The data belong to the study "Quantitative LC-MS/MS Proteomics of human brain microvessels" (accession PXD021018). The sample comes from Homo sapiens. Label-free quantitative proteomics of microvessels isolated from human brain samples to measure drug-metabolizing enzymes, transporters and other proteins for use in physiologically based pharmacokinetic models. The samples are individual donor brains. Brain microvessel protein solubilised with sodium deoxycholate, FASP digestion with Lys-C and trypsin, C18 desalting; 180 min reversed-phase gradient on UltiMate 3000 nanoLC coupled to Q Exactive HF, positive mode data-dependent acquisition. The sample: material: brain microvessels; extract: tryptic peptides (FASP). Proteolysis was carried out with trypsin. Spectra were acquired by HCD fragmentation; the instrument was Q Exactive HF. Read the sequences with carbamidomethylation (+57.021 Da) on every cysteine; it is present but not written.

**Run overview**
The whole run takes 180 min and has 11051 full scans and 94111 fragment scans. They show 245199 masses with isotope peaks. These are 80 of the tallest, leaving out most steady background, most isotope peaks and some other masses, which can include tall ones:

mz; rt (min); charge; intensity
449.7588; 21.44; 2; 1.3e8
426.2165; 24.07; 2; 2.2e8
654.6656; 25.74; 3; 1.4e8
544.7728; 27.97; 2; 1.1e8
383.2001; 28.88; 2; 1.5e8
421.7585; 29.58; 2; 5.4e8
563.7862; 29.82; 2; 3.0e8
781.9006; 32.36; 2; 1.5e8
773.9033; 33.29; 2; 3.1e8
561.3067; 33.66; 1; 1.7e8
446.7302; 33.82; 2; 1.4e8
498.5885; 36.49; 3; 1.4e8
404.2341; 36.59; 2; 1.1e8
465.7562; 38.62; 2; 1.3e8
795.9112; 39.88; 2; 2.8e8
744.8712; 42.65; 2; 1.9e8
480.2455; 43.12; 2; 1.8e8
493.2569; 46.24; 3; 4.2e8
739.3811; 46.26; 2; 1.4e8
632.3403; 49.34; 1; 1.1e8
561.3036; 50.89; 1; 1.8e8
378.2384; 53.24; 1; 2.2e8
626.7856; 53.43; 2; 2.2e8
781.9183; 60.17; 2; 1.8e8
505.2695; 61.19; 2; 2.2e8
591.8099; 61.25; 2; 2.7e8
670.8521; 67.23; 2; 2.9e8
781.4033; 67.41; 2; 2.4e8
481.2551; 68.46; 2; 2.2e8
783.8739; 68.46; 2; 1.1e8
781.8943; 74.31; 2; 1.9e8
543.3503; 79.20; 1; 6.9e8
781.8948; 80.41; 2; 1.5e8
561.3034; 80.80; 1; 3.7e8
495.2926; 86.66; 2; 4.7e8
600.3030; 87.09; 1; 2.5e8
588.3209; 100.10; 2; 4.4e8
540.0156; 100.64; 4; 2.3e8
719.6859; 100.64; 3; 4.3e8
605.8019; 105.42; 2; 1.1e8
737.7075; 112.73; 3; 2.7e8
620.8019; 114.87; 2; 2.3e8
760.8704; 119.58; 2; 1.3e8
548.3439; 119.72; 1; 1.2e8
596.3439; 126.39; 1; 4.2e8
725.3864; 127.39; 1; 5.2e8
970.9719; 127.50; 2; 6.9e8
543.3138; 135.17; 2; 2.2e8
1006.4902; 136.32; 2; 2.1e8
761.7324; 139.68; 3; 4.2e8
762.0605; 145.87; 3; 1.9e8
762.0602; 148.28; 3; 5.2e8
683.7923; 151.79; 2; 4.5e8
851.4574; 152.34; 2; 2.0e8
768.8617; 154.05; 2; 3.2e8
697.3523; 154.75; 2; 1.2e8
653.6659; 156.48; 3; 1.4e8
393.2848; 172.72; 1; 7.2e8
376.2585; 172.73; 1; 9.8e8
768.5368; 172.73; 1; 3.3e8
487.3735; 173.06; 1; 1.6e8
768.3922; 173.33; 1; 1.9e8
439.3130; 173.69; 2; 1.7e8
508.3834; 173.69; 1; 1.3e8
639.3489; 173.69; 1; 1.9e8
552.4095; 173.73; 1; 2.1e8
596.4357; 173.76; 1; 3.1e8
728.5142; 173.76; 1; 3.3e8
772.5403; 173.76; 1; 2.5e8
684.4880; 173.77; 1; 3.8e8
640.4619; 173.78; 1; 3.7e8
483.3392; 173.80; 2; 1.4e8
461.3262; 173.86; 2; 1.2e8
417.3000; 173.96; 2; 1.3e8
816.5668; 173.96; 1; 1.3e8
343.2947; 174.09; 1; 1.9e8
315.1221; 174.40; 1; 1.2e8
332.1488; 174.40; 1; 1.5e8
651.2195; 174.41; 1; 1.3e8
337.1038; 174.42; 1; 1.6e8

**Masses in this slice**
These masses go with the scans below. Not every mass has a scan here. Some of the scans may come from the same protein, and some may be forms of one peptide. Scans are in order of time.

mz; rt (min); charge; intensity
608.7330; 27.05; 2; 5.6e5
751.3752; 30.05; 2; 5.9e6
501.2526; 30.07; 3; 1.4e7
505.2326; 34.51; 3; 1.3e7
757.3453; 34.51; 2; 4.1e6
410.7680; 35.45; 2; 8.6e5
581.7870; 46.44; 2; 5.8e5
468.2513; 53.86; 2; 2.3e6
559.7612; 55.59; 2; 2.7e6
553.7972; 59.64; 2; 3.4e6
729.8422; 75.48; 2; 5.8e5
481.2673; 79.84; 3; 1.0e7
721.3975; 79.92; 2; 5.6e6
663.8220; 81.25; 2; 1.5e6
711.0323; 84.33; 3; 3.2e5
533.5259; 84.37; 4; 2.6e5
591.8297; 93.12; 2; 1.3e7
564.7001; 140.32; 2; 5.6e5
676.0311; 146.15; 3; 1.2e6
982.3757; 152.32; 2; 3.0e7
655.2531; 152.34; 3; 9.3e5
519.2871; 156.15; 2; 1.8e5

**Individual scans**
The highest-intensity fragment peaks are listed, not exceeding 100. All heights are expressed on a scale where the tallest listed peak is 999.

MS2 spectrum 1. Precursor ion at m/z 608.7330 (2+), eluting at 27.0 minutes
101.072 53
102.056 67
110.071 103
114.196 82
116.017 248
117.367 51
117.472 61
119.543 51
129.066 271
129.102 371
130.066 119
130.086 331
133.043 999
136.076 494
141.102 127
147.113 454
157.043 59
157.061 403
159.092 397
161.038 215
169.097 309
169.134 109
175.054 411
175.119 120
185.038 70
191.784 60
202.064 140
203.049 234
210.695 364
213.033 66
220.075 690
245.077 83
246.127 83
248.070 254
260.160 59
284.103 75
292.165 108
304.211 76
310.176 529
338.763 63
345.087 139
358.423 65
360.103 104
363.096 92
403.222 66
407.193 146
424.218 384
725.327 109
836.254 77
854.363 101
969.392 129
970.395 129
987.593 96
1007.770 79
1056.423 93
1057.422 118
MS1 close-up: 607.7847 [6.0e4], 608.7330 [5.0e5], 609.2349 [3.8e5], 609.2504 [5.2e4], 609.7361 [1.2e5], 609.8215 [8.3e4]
Fragment ions: 147.113 is y1 | 310.176 is y2 | 424.218 is y3 | 725.327 is y5 | 854.363 is y6 | 969.392 is y7 | 1056.423 is y8 | 248.070 is b2 | 363.096 is b3 | 129.102 is y1-H2O | 130.086 is y1-NH3 | 292.165 is y2-H2O | 407.193 is y3-NH3 | 345.087 is b3-H2O | 133.043 is a1 | 220.075 is a2 | 245.077 is int. DE | 360.103 is int. DED | 102.056 is imm E | 136.076 is imm Y | 159.092 is imm W | 970.395 is y7 isotope | 1057.422 is y8 isotope
Call: CSDEDWNYK 0.99

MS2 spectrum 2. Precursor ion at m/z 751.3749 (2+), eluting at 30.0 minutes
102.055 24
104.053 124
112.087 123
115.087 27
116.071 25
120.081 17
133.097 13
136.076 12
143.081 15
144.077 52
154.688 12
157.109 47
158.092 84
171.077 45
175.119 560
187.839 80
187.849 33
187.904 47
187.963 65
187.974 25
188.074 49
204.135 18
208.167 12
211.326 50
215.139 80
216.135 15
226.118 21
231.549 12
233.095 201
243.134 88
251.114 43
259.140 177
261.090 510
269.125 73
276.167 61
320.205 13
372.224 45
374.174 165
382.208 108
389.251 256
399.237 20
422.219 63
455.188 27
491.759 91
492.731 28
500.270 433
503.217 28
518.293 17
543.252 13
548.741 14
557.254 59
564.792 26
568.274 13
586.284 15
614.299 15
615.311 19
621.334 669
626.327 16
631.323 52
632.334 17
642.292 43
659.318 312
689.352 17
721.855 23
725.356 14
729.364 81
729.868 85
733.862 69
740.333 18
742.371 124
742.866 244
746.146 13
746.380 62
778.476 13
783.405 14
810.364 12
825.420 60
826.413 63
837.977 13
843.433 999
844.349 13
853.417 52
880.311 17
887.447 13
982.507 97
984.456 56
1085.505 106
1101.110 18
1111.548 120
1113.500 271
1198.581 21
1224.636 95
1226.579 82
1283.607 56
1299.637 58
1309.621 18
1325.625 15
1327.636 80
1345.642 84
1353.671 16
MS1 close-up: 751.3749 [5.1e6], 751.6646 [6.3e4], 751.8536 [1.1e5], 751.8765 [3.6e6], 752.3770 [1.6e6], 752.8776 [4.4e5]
Fragment ions: 175.119 is y1 | 276.167 is y2 | 389.251 is y3 | 518.293 is y4 | 632.334 is y5 | 689.352 is y6 | 746.380 is y7 | 843.433 is y8 | 422.219 is y8++ | 500.270 is y9++ | 564.792 is y10++ | 621.334 is y11++ | 261.090 is b2 | 374.174 is b3 | 503.217 is b4 | 659.318 is b5 | 984.456 is b9 | 492.731 is b9++ | 1113.500 is b10 | 557.254 is b10++ | 1226.579 is b11 | 1327.636 is b12 | 157.109 is y1-H2O | 158.092 is y1-NH3 | 259.140 is y2-NH3 | 372.224 is y3-NH3 | 615.311 is y5-NH3 | 825.420 is y8-H2O | 826.413 is y8-NH3 | 982.507 is y9-NH3 | 491.759 is y9-NH3++ | 1111.548 is y10-NH3 | 1224.636 is y11-NH3 | 1353.671 is y12-NH3 | 642.292 is b5-NH3 | 548.741 is b10-NH3++ | 1309.621 is b12-H2O | 233.095 is a2 | 631.323 is a5 | 1085.505 is a10 | 1198.581 is a11 | 1299.637 is a12 | 742.371 is parent-H2O++ | 742.866 is parent-NH3++ | 215.139 is int. IT | 243.134 is int. EL | 399.237 is int. LER | 455.188 is int. PGGNE | 568.274 is int. PGGNEI | 102.055 is imm E | 104.053 is imm M | 112.087 is imm R-NH3
Call: MELERPGGNEITR 0.99

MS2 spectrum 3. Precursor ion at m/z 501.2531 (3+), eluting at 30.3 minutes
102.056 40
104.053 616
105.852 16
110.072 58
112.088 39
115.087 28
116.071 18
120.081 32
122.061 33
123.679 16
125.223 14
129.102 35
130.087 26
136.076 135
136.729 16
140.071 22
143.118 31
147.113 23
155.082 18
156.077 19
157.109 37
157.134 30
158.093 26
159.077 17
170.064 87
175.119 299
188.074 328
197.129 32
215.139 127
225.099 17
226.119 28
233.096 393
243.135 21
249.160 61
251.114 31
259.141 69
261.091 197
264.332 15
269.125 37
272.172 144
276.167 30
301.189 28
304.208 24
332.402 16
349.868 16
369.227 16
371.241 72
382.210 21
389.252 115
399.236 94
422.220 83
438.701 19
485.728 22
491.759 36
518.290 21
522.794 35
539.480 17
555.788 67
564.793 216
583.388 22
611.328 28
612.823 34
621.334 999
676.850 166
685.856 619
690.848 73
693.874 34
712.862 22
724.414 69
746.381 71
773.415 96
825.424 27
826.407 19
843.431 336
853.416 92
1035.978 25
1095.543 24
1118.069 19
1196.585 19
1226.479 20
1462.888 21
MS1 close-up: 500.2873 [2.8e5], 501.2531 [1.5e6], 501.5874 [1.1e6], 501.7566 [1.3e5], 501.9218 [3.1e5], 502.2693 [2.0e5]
The same neutral mass as scan 2, at another charge and at about the same time. The peaks in common include that scan's y2, y3, y4, y7, y8, y8++, y10++ and y11++.
Fragment ions: 175.119 is y1 | 276.167 is y2 | 389.252 is y3 | 518.290 is y4 | 746.381 is y7 | 843.431 is y8 | 422.220 is y8++ | 564.793 is y10++ | 621.334 is y11++ | 685.856 is y12++ | 261.091 is b2 | 157.109 is y1-H2O | 158.093 is y1-NH3 | 259.141 is y2-NH3 | 371.241 is y3-H2O | 825.424 is y8-H2O | 826.407 is y8-NH3 | 491.759 is y9-NH3++ | 555.788 is y10-H2O++ | 612.823 is y11-NH3++ | 676.850 is y12-H2O++ | 233.096 is a2 | 155.082 is int. PG | 197.129 is int. IT-H2O | 215.139 is int. IT | 243.135 is int. EL | 399.236 is int. LER | 102.056 is imm E | 104.053 is imm M | 112.088 is imm R-NH3
Call: MELERPGGNEITR 0.99

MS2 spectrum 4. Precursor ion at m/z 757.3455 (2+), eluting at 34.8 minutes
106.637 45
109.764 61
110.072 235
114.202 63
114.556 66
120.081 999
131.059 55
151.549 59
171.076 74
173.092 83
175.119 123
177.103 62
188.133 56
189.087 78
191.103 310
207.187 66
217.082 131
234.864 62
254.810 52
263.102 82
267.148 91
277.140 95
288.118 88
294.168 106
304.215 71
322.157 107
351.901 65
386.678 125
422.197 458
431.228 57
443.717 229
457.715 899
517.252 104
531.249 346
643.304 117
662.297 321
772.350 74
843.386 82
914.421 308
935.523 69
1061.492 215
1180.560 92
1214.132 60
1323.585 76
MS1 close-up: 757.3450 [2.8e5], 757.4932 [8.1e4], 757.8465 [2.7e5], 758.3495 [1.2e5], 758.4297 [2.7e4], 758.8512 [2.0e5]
Fragment ions: 191.103 is y2 | 294.168 is b2 | 431.228 is b3 | 643.304 is b5 | 772.350 is b6 | 386.678 is b6++ | 843.386 is b7 | 422.197 is b7++ | 914.421 is b8 | 457.715 is b8++ | 1061.492 is b9 | 531.249 is b9++ | 1323.585 is b11 | 662.297 is b11++ | 173.092 is y2-H2O | 288.118 is y3-H2O | 277.140 is b2-NH3 | 189.087 is int. DT-CO | 217.082 is int. DT | 263.102 is int. FD | 110.072 is imm H | 120.081 is imm F
Call: HRHPDEAAFFDTA 0.99

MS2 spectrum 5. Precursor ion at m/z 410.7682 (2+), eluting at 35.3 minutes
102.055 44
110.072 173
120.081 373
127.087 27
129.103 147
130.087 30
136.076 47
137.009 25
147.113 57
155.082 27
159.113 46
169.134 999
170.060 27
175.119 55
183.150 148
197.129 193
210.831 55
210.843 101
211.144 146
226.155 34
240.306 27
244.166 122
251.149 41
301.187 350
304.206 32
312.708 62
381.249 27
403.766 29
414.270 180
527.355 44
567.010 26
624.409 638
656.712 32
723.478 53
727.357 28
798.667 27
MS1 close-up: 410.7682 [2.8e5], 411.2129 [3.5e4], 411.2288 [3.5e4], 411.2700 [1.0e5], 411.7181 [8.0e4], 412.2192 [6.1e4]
Fragment ions: 147.113 is y1 | 244.166 is y2 | 301.187 is y3 | 414.270 is y4 | 527.355 is y5 | 624.409 is y6 | 312.708 is y6++ | 723.478 is y7 | 197.129 is b2 | 129.103 is y1-H2O | 130.087 is y1-NH3 | 226.155 is y2-H2O | 169.134 is a2 | 127.087 is int. GP-CO | 155.082 is int. GP | 183.150 is int. PL-CO | 211.144 is int. PL | 381.249 is int. PLIG
Call: PVPLIGPK 0.99

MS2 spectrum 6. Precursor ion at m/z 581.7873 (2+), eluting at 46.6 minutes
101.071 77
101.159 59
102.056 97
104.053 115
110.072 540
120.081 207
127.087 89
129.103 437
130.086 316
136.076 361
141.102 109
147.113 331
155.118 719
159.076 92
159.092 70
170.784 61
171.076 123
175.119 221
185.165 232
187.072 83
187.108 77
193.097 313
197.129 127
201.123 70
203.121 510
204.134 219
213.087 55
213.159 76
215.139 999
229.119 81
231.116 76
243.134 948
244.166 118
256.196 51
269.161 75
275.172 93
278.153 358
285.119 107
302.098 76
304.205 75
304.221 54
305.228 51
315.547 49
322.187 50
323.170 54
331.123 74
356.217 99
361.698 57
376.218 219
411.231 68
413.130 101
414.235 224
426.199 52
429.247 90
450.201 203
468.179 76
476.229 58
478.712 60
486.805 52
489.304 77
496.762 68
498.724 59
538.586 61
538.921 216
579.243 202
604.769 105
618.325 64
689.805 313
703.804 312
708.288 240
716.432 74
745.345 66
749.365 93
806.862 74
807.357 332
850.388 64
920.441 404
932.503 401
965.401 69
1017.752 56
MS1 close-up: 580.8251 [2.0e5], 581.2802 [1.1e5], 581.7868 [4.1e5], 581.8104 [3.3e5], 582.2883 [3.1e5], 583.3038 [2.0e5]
Fragment ions: 147.113 is y1 | 278.153 is y2 | 450.201 is y4 | 579.243 is y5 | 708.288 is y6 | 807.357 is y7 | 920.441 is y8 | 243.134 is b2 | 356.217 is b3 | 129.103 is y1-H2O | 130.086 is y1-NH3 | 215.139 is a2 | 302.098 is int. EGD | 102.056 is imm E | 104.053 is imm M
Call: IEIVEEGDMK 0.99

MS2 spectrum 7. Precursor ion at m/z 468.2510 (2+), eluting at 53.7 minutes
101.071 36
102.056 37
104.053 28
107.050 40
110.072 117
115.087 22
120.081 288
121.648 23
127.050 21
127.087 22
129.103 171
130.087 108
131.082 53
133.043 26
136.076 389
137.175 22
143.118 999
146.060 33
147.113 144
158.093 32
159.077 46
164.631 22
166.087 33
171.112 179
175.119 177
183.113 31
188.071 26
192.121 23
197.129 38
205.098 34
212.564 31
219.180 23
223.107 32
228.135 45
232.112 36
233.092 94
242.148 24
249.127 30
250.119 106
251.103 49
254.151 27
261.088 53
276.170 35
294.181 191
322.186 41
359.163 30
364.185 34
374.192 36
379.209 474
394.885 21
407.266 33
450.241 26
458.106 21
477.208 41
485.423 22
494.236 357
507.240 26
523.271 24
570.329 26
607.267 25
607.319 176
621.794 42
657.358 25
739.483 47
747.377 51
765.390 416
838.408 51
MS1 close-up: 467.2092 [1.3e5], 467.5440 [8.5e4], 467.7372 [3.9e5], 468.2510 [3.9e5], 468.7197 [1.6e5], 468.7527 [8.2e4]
Fragment ions: 175.119 is y1 | 322.186 is y2 | 379.209 is y3 | 494.236 is y4 | 607.319 is y5 | 765.390 is y7 | 171.112 is b2 | 228.135 is b3 | 158.093 is y1-NH3 | 477.208 is y4-NH3 | 747.377 is y7-H2O | 374.192 is y7-H2O++ | 143.118 is a2 | 131.082 is int. GT-CO | 159.077 is int. GT | 205.098 is int. GF | 120.081 is imm F
Call: GIGTLDGFR 0.99

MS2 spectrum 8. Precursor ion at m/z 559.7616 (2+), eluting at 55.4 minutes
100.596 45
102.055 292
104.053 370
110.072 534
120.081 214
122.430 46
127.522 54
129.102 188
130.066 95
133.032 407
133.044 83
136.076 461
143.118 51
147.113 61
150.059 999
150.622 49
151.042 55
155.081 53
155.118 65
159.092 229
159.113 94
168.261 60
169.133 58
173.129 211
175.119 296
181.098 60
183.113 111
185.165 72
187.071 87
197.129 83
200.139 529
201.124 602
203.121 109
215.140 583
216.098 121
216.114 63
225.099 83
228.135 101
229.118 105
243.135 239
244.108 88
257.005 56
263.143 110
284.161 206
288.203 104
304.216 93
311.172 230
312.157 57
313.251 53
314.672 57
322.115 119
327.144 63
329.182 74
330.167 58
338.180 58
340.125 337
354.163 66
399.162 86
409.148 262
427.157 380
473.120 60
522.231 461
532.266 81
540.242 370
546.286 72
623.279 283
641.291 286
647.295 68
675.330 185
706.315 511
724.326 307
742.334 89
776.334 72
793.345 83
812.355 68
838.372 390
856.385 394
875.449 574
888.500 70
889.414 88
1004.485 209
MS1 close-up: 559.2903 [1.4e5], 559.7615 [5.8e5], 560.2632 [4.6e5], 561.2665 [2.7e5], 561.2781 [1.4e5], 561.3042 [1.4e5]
Fragment ions: 150.059 is y1 | 263.143 is y2 | 340.125 is b3 | 427.157 is b4 | 540.242 is b5 | 641.291 is b6 | 742.334 is b7 | 856.385 is b8 | 322.115 is b3-H2O | 409.148 is b4-H2O | 522.231 is b5-H2O | 623.279 is b6-H2O | 724.326 is b7-H2O | 838.372 is b8-H2O | 399.162 is a4 | 311.172 is int. TNI-H2O | 329.182 is int. TNI | 338.180 is int. HSL | 104.053 is imm M | 110.072 is imm H
Call: DSHSLTTNIM 0.99

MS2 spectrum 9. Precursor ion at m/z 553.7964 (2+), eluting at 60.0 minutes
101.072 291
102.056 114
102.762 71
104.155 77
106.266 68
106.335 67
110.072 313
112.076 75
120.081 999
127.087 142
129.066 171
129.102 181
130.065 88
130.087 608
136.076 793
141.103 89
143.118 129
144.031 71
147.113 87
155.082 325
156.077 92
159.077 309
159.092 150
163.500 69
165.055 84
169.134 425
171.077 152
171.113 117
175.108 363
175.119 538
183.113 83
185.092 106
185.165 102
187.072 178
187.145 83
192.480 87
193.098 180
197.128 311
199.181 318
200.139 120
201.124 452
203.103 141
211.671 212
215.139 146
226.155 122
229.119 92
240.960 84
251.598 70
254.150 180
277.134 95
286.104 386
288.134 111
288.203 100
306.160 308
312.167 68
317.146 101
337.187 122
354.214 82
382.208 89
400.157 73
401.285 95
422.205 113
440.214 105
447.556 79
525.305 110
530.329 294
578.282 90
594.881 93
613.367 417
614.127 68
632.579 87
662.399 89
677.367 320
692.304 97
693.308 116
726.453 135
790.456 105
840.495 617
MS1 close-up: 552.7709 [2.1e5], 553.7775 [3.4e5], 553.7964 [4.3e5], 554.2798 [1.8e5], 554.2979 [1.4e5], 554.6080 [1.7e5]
Fragment ions: 175.119 is y1 | 288.203 is y2 | 401.285 is y3 | 530.329 is y4 | 677.367 is y5 | 790.456 is y6 | 203.103 is b2 | 317.146 is b3 | 613.367 is y5-CH4SO | 726.453 is y6-CH4SO | 840.495 is y7-CH4SO | 185.092 is b2-H2O | 175.108 is a2 | 102.056 is imm E
Call: TTNIM(ox)EILR 0.90

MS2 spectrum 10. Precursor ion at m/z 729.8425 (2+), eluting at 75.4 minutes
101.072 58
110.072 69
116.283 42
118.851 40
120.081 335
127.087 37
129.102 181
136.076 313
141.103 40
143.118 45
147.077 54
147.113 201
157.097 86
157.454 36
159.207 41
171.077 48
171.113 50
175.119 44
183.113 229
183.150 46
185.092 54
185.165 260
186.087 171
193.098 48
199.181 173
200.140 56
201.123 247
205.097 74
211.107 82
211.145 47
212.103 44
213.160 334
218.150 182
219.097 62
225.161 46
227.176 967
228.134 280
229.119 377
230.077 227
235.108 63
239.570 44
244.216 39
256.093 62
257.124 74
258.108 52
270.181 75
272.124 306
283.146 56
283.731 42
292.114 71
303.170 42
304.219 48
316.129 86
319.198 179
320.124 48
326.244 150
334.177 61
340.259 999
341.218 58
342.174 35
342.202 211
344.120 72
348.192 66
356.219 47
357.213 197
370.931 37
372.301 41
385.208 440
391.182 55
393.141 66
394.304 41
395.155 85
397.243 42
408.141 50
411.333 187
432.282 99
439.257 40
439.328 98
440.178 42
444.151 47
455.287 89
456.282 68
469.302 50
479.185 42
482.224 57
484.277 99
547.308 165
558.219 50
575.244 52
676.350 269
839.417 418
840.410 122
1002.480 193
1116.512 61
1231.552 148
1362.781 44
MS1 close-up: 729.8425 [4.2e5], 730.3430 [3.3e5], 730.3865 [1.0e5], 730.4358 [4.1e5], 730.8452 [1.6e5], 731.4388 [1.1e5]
Fragment ions: 147.113 is y1 | 218.150 is y2 | 319.198 is y3 | 432.282 is y4 | 547.308 is y5 | 676.350 is y6 | 839.417 is y7 | 1002.480 is y8 | 1116.512 is y9 | 1231.552 is y10 | 228.134 is b2 | 129.102 is y1-H2O | 201.123 is y2-NH3 | 211.107 is b2-NH3 | 440.178 is b4-NH3 | 200.140 is a2 | 344.120 is int. NDN | 393.141 is int. DNY | 408.141 is int. YED | 136.076 is imm Y
Call: INDNYYEDLTAK 0.99

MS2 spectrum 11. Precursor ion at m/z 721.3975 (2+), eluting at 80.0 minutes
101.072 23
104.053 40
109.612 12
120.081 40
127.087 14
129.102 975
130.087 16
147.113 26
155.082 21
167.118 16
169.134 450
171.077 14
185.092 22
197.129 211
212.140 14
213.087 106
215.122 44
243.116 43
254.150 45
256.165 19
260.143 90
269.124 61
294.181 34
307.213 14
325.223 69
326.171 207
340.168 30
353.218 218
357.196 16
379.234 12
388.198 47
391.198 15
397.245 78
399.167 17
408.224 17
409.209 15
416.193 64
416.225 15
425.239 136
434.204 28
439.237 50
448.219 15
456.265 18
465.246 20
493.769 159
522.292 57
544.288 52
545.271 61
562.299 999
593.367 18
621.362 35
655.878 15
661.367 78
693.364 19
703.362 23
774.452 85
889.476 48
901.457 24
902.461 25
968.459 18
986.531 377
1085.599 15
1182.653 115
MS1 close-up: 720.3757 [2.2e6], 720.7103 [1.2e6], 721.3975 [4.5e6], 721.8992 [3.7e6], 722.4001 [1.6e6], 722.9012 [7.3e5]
Fragment ions: 147.113 is y1 | 294.181 is y2 | 408.224 is y3 | 465.246 is y4 | 562.299 is y5 | 661.367 is y6 | 774.452 is y7 | 889.476 is y8 | 986.531 is y9 | 493.769 is y9++ | 1085.599 is y10 | 1182.653 is y11 | 655.878 is y12++ | 260.143 is b2 | 357.196 is b3 | 456.265 is b4 | 129.102 is y1-H2O | 130.087 is y1-NH3 | 391.198 is y3-NH3 | 448.219 is y4-NH3 | 545.271 is y5-NH3 | 243.116 is b2-NH3 | 340.168 is b3-NH3 | 439.237 is b4-NH3 | 127.087 is int. PG-CO | 155.082 is int. PG | 169.134 is int. PV-CO | 185.092 is int. PD-CO | 197.129 is int. PV | 213.087 is int. PD | 254.150 is int. VPG | 269.124 is int. PGN | 325.223 is int. KPV | 326.171 is int. PDL | 409.209 is int. PVPD | 416.193 is int. PGNF | 425.239 is int. VPDL | 522.292 is int. PVPDL | 621.362 is int. PVPDLV | 104.053 is imm M | 120.081 is imm F
Call: MKPVPDLVPGNFK 0.99

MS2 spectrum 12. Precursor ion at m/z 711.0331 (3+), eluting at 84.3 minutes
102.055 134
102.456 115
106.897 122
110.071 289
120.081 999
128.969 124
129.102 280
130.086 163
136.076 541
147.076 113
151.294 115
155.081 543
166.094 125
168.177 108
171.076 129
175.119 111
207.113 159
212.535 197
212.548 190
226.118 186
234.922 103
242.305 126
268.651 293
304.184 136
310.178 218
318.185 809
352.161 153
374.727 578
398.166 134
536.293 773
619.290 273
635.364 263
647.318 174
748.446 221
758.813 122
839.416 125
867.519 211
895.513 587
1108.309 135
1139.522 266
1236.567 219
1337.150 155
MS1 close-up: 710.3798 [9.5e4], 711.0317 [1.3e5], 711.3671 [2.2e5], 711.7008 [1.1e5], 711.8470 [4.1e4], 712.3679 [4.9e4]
Fragment ions: 310.178 is y2 | 839.416 is y7 | 1139.522 is y11 | 1236.567 is y12 | 536.293 is b4 | 268.651 is b4++ | 635.364 is b5 | 318.185 is b5++ | 748.446 is b6 | 374.727 is b6++ | 895.513 is b7 | 129.102 is y1-H2O | 130.086 is y1-NH3 | 147.076 is y2-NH3++ | 867.519 is a7 | 155.081 is int. PG | 226.118 is int. PGA | 398.166 is int. PGAGD | 102.055 is imm E | 110.071 is imm H | 120.081 is imm F | 136.076 is imm Y
Call: RLEHVIFPGAGDEAISEYK 0.90

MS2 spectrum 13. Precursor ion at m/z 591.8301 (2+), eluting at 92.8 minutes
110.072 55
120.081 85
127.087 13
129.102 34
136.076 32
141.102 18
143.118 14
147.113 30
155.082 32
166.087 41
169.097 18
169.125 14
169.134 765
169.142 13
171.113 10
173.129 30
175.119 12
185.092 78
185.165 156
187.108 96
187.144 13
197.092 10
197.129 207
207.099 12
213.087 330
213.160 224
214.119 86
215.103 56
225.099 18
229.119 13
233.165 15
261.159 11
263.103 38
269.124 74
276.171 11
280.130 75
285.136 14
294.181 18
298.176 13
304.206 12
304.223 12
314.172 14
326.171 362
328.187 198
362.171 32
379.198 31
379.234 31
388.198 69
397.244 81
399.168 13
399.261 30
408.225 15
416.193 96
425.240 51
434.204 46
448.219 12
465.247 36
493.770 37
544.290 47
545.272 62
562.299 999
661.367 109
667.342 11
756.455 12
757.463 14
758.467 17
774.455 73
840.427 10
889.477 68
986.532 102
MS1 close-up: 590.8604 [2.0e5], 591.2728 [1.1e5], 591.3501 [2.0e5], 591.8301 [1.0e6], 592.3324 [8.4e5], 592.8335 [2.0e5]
Against scan 11, the neutral mass is about 259.13 Da lighter. The peaks in common include scan 11's y1, y3, y4, y5, y6, y7, y9 and y9++. Moved by the same mass: scan 11's b4 to 197.129 (b2 here).
Fragment ions: 147.113 is y1 | 408.225 is y3 | 465.247 is y4 | 562.299 is y5 | 661.367 is y6 | 774.455 is y7 | 986.532 is y9 | 493.770 is y9++ | 197.129 is b2 | 294.181 is b3 | 889.477 is b9 | 129.102 is y1-H2O | 448.219 is y4-NH3 | 545.272 is y5-NH3 | 276.171 is b3-H2O | 169.134 is a2 | 127.087 is int. PG-CO | 155.082 is int. PG | 185.092 is int. PD-CO | 185.165 is int. LV-CO | 213.087 is int. PD | 213.160 is int. LV | 229.119 is int. DL | 269.124 is int. PGN | 326.171 is int. PDL | 328.187 is int. DLV | 416.193 is int. PGNF | 425.240 is int. VPDL | 120.081 is imm F
Call: PVPDLVPGNFK 0.99

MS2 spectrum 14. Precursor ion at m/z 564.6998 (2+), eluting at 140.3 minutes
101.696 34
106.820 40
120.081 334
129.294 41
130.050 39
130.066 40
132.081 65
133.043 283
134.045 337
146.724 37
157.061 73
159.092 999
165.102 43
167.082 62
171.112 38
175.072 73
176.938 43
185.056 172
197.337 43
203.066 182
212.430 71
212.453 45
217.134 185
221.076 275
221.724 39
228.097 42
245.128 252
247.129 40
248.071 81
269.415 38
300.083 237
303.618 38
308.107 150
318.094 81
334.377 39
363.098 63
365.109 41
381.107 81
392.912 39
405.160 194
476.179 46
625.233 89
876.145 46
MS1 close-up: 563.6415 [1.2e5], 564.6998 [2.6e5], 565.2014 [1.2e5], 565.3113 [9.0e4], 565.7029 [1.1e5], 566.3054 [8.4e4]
Fragment ions: 134.045 is y1 | 221.076 is y2 | 381.107 is y3 | 625.233 is y5 | 203.066 is b2 | 318.094 is b3 | 363.098 is y3-H2O | 185.056 is b2-H2O | 300.083 is b3-H2O | 175.072 is a2 | 217.134 is int. PF-CO | 245.128 is int. PF | 248.071 is int. CS | 308.107 is int. FC | 405.160 is int. PFC | 120.081 is imm F | 133.043 is imm C(cam) | 159.092 is imm W
Call: DSDWPFCSD 0.99

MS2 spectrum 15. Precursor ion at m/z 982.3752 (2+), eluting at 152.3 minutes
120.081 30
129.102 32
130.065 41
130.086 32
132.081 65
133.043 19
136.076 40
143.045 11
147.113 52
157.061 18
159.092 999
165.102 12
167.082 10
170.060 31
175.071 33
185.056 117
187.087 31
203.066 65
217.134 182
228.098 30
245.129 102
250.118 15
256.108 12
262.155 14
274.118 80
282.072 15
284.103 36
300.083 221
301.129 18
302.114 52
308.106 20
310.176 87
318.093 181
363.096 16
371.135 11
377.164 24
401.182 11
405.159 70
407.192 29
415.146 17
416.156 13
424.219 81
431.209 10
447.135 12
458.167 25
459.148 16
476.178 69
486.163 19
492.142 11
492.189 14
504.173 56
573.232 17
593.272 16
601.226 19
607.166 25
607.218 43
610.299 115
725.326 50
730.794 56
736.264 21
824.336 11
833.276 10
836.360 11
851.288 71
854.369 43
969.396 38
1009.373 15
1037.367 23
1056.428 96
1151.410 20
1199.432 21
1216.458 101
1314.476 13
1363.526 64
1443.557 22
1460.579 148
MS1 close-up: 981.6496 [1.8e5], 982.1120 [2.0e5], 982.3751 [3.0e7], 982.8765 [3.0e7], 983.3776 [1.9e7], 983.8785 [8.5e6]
Compared with scan 1, the neutral mass is about 747.28 Da heavier. The peaks in common include scan 1's y1, y2, y3, y5, y6, y7 and y8.
Fragment ions: 147.113 is y1 | 310.176 is y2 | 424.219 is y3 | 610.299 is y4 | 725.326 is y5 | 854.369 is y6 | 969.396 is y7 | 1056.428 is y8 | 1216.458 is y9 | 1363.526 is y10 | 1460.579 is y11 | 730.794 is y11++ | 203.066 is b2 | 318.093 is b3 | 504.173 is b4 | 601.226 is b5 | 129.102 is y1-H2O | 130.086 is y1-NH3 | 407.192 is y3-NH3 | 593.272 is y4-NH3 | 836.360 is y6-H2O | 1199.432 is y9-NH3 | 1443.557 is y11-NH3 | 185.056 is b2-H2O | 300.083 is b3-H2O | 486.163 is b4-H2O | 175.071 is a2 | 476.178 is a4 | 573.232 is a5 | 217.134 is int. PF-CO | 245.129 is int. PF | 274.118 is int. DW-CO | 301.129 is int. WN | 302.114 is int. DW | 308.106 is int. FC | 363.096 is int. CSD | 405.159 is int. PFC | 416.156 is int. DWN | 431.209 is int. WPF | 447.135 is int. SDED | 492.142 is int. CSDE | 492.189 is int. PFCS | 607.218 is int. PFCSD | 736.264 is int. PFCSDE | 120.081 is imm F | 133.043 is imm C(cam) | 136.076 is imm Y | 159.092 is imm W
Call: DSDWPFCSDEDWNYK 0.99

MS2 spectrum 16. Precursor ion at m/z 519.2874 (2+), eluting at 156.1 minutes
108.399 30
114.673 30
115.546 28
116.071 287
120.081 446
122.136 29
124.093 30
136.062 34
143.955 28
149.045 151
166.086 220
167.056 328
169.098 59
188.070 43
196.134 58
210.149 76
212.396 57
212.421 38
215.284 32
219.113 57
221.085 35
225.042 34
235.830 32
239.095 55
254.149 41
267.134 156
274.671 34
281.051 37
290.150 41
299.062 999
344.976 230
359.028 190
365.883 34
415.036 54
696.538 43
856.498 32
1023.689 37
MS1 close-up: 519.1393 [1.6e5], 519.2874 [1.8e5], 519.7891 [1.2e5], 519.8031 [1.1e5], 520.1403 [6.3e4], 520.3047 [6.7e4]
Fragment ions: 166.086 is y1 | 219.113 is b2 | 290.150 is b3 | 120.081 is imm F
Call: FAATPSLALF 0.35

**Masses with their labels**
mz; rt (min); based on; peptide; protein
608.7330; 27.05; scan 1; CSDEDWNYK; FGA
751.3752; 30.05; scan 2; MELERPGGNEITR; FGA
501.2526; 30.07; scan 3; MELERPGGNEITR; FGA
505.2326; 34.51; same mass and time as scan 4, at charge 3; HRHPDEAAFFDTA; FGA
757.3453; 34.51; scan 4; HRHPDEAAFFDTA; FGA
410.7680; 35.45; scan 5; PVPLIGPK; SCCPDH
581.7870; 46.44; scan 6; IEIVEEGDMK; CSDE1
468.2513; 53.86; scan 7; GIGTLDGFR; FGA
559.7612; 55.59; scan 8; DSHSLTTNIM; FGA
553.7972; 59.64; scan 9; TTNIM(ox)EILR; FGA
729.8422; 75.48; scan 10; INDNYYEDLTAK; NDUFV2
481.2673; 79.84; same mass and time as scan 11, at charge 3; MKPVPDLVPGNFK; FGA
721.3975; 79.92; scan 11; MKPVPDLVPGNFK; FGA
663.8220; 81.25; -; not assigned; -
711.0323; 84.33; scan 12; RLEHVIFPGAGDEAISEYK; DOCK1
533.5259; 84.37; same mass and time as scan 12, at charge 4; RLEHVIFPGAGDEAISEYK; DOCK1
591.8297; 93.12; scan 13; PVPDLVPGNFK; FGA
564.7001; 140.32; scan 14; DSDWPFCSD; FGA
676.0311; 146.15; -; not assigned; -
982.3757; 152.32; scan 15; DSDWPFCSDEDWNYK; FGA
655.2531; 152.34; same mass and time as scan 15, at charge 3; DSDWPFCSDEDWNYK; FGA
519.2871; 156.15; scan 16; FAATPSLALF (only a guess); DOCK1, if the peptide is right

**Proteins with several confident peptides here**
- Scans 1, 2, 3, 4, 7, 8, 9, 11, 13, 14 and 15: 10 peptides of Fibrinogen alpha chain (FGA, P02671). These scans cover residues 49-63, 101-114, 226-238, 259-271 and 502-523 of its 866 residues.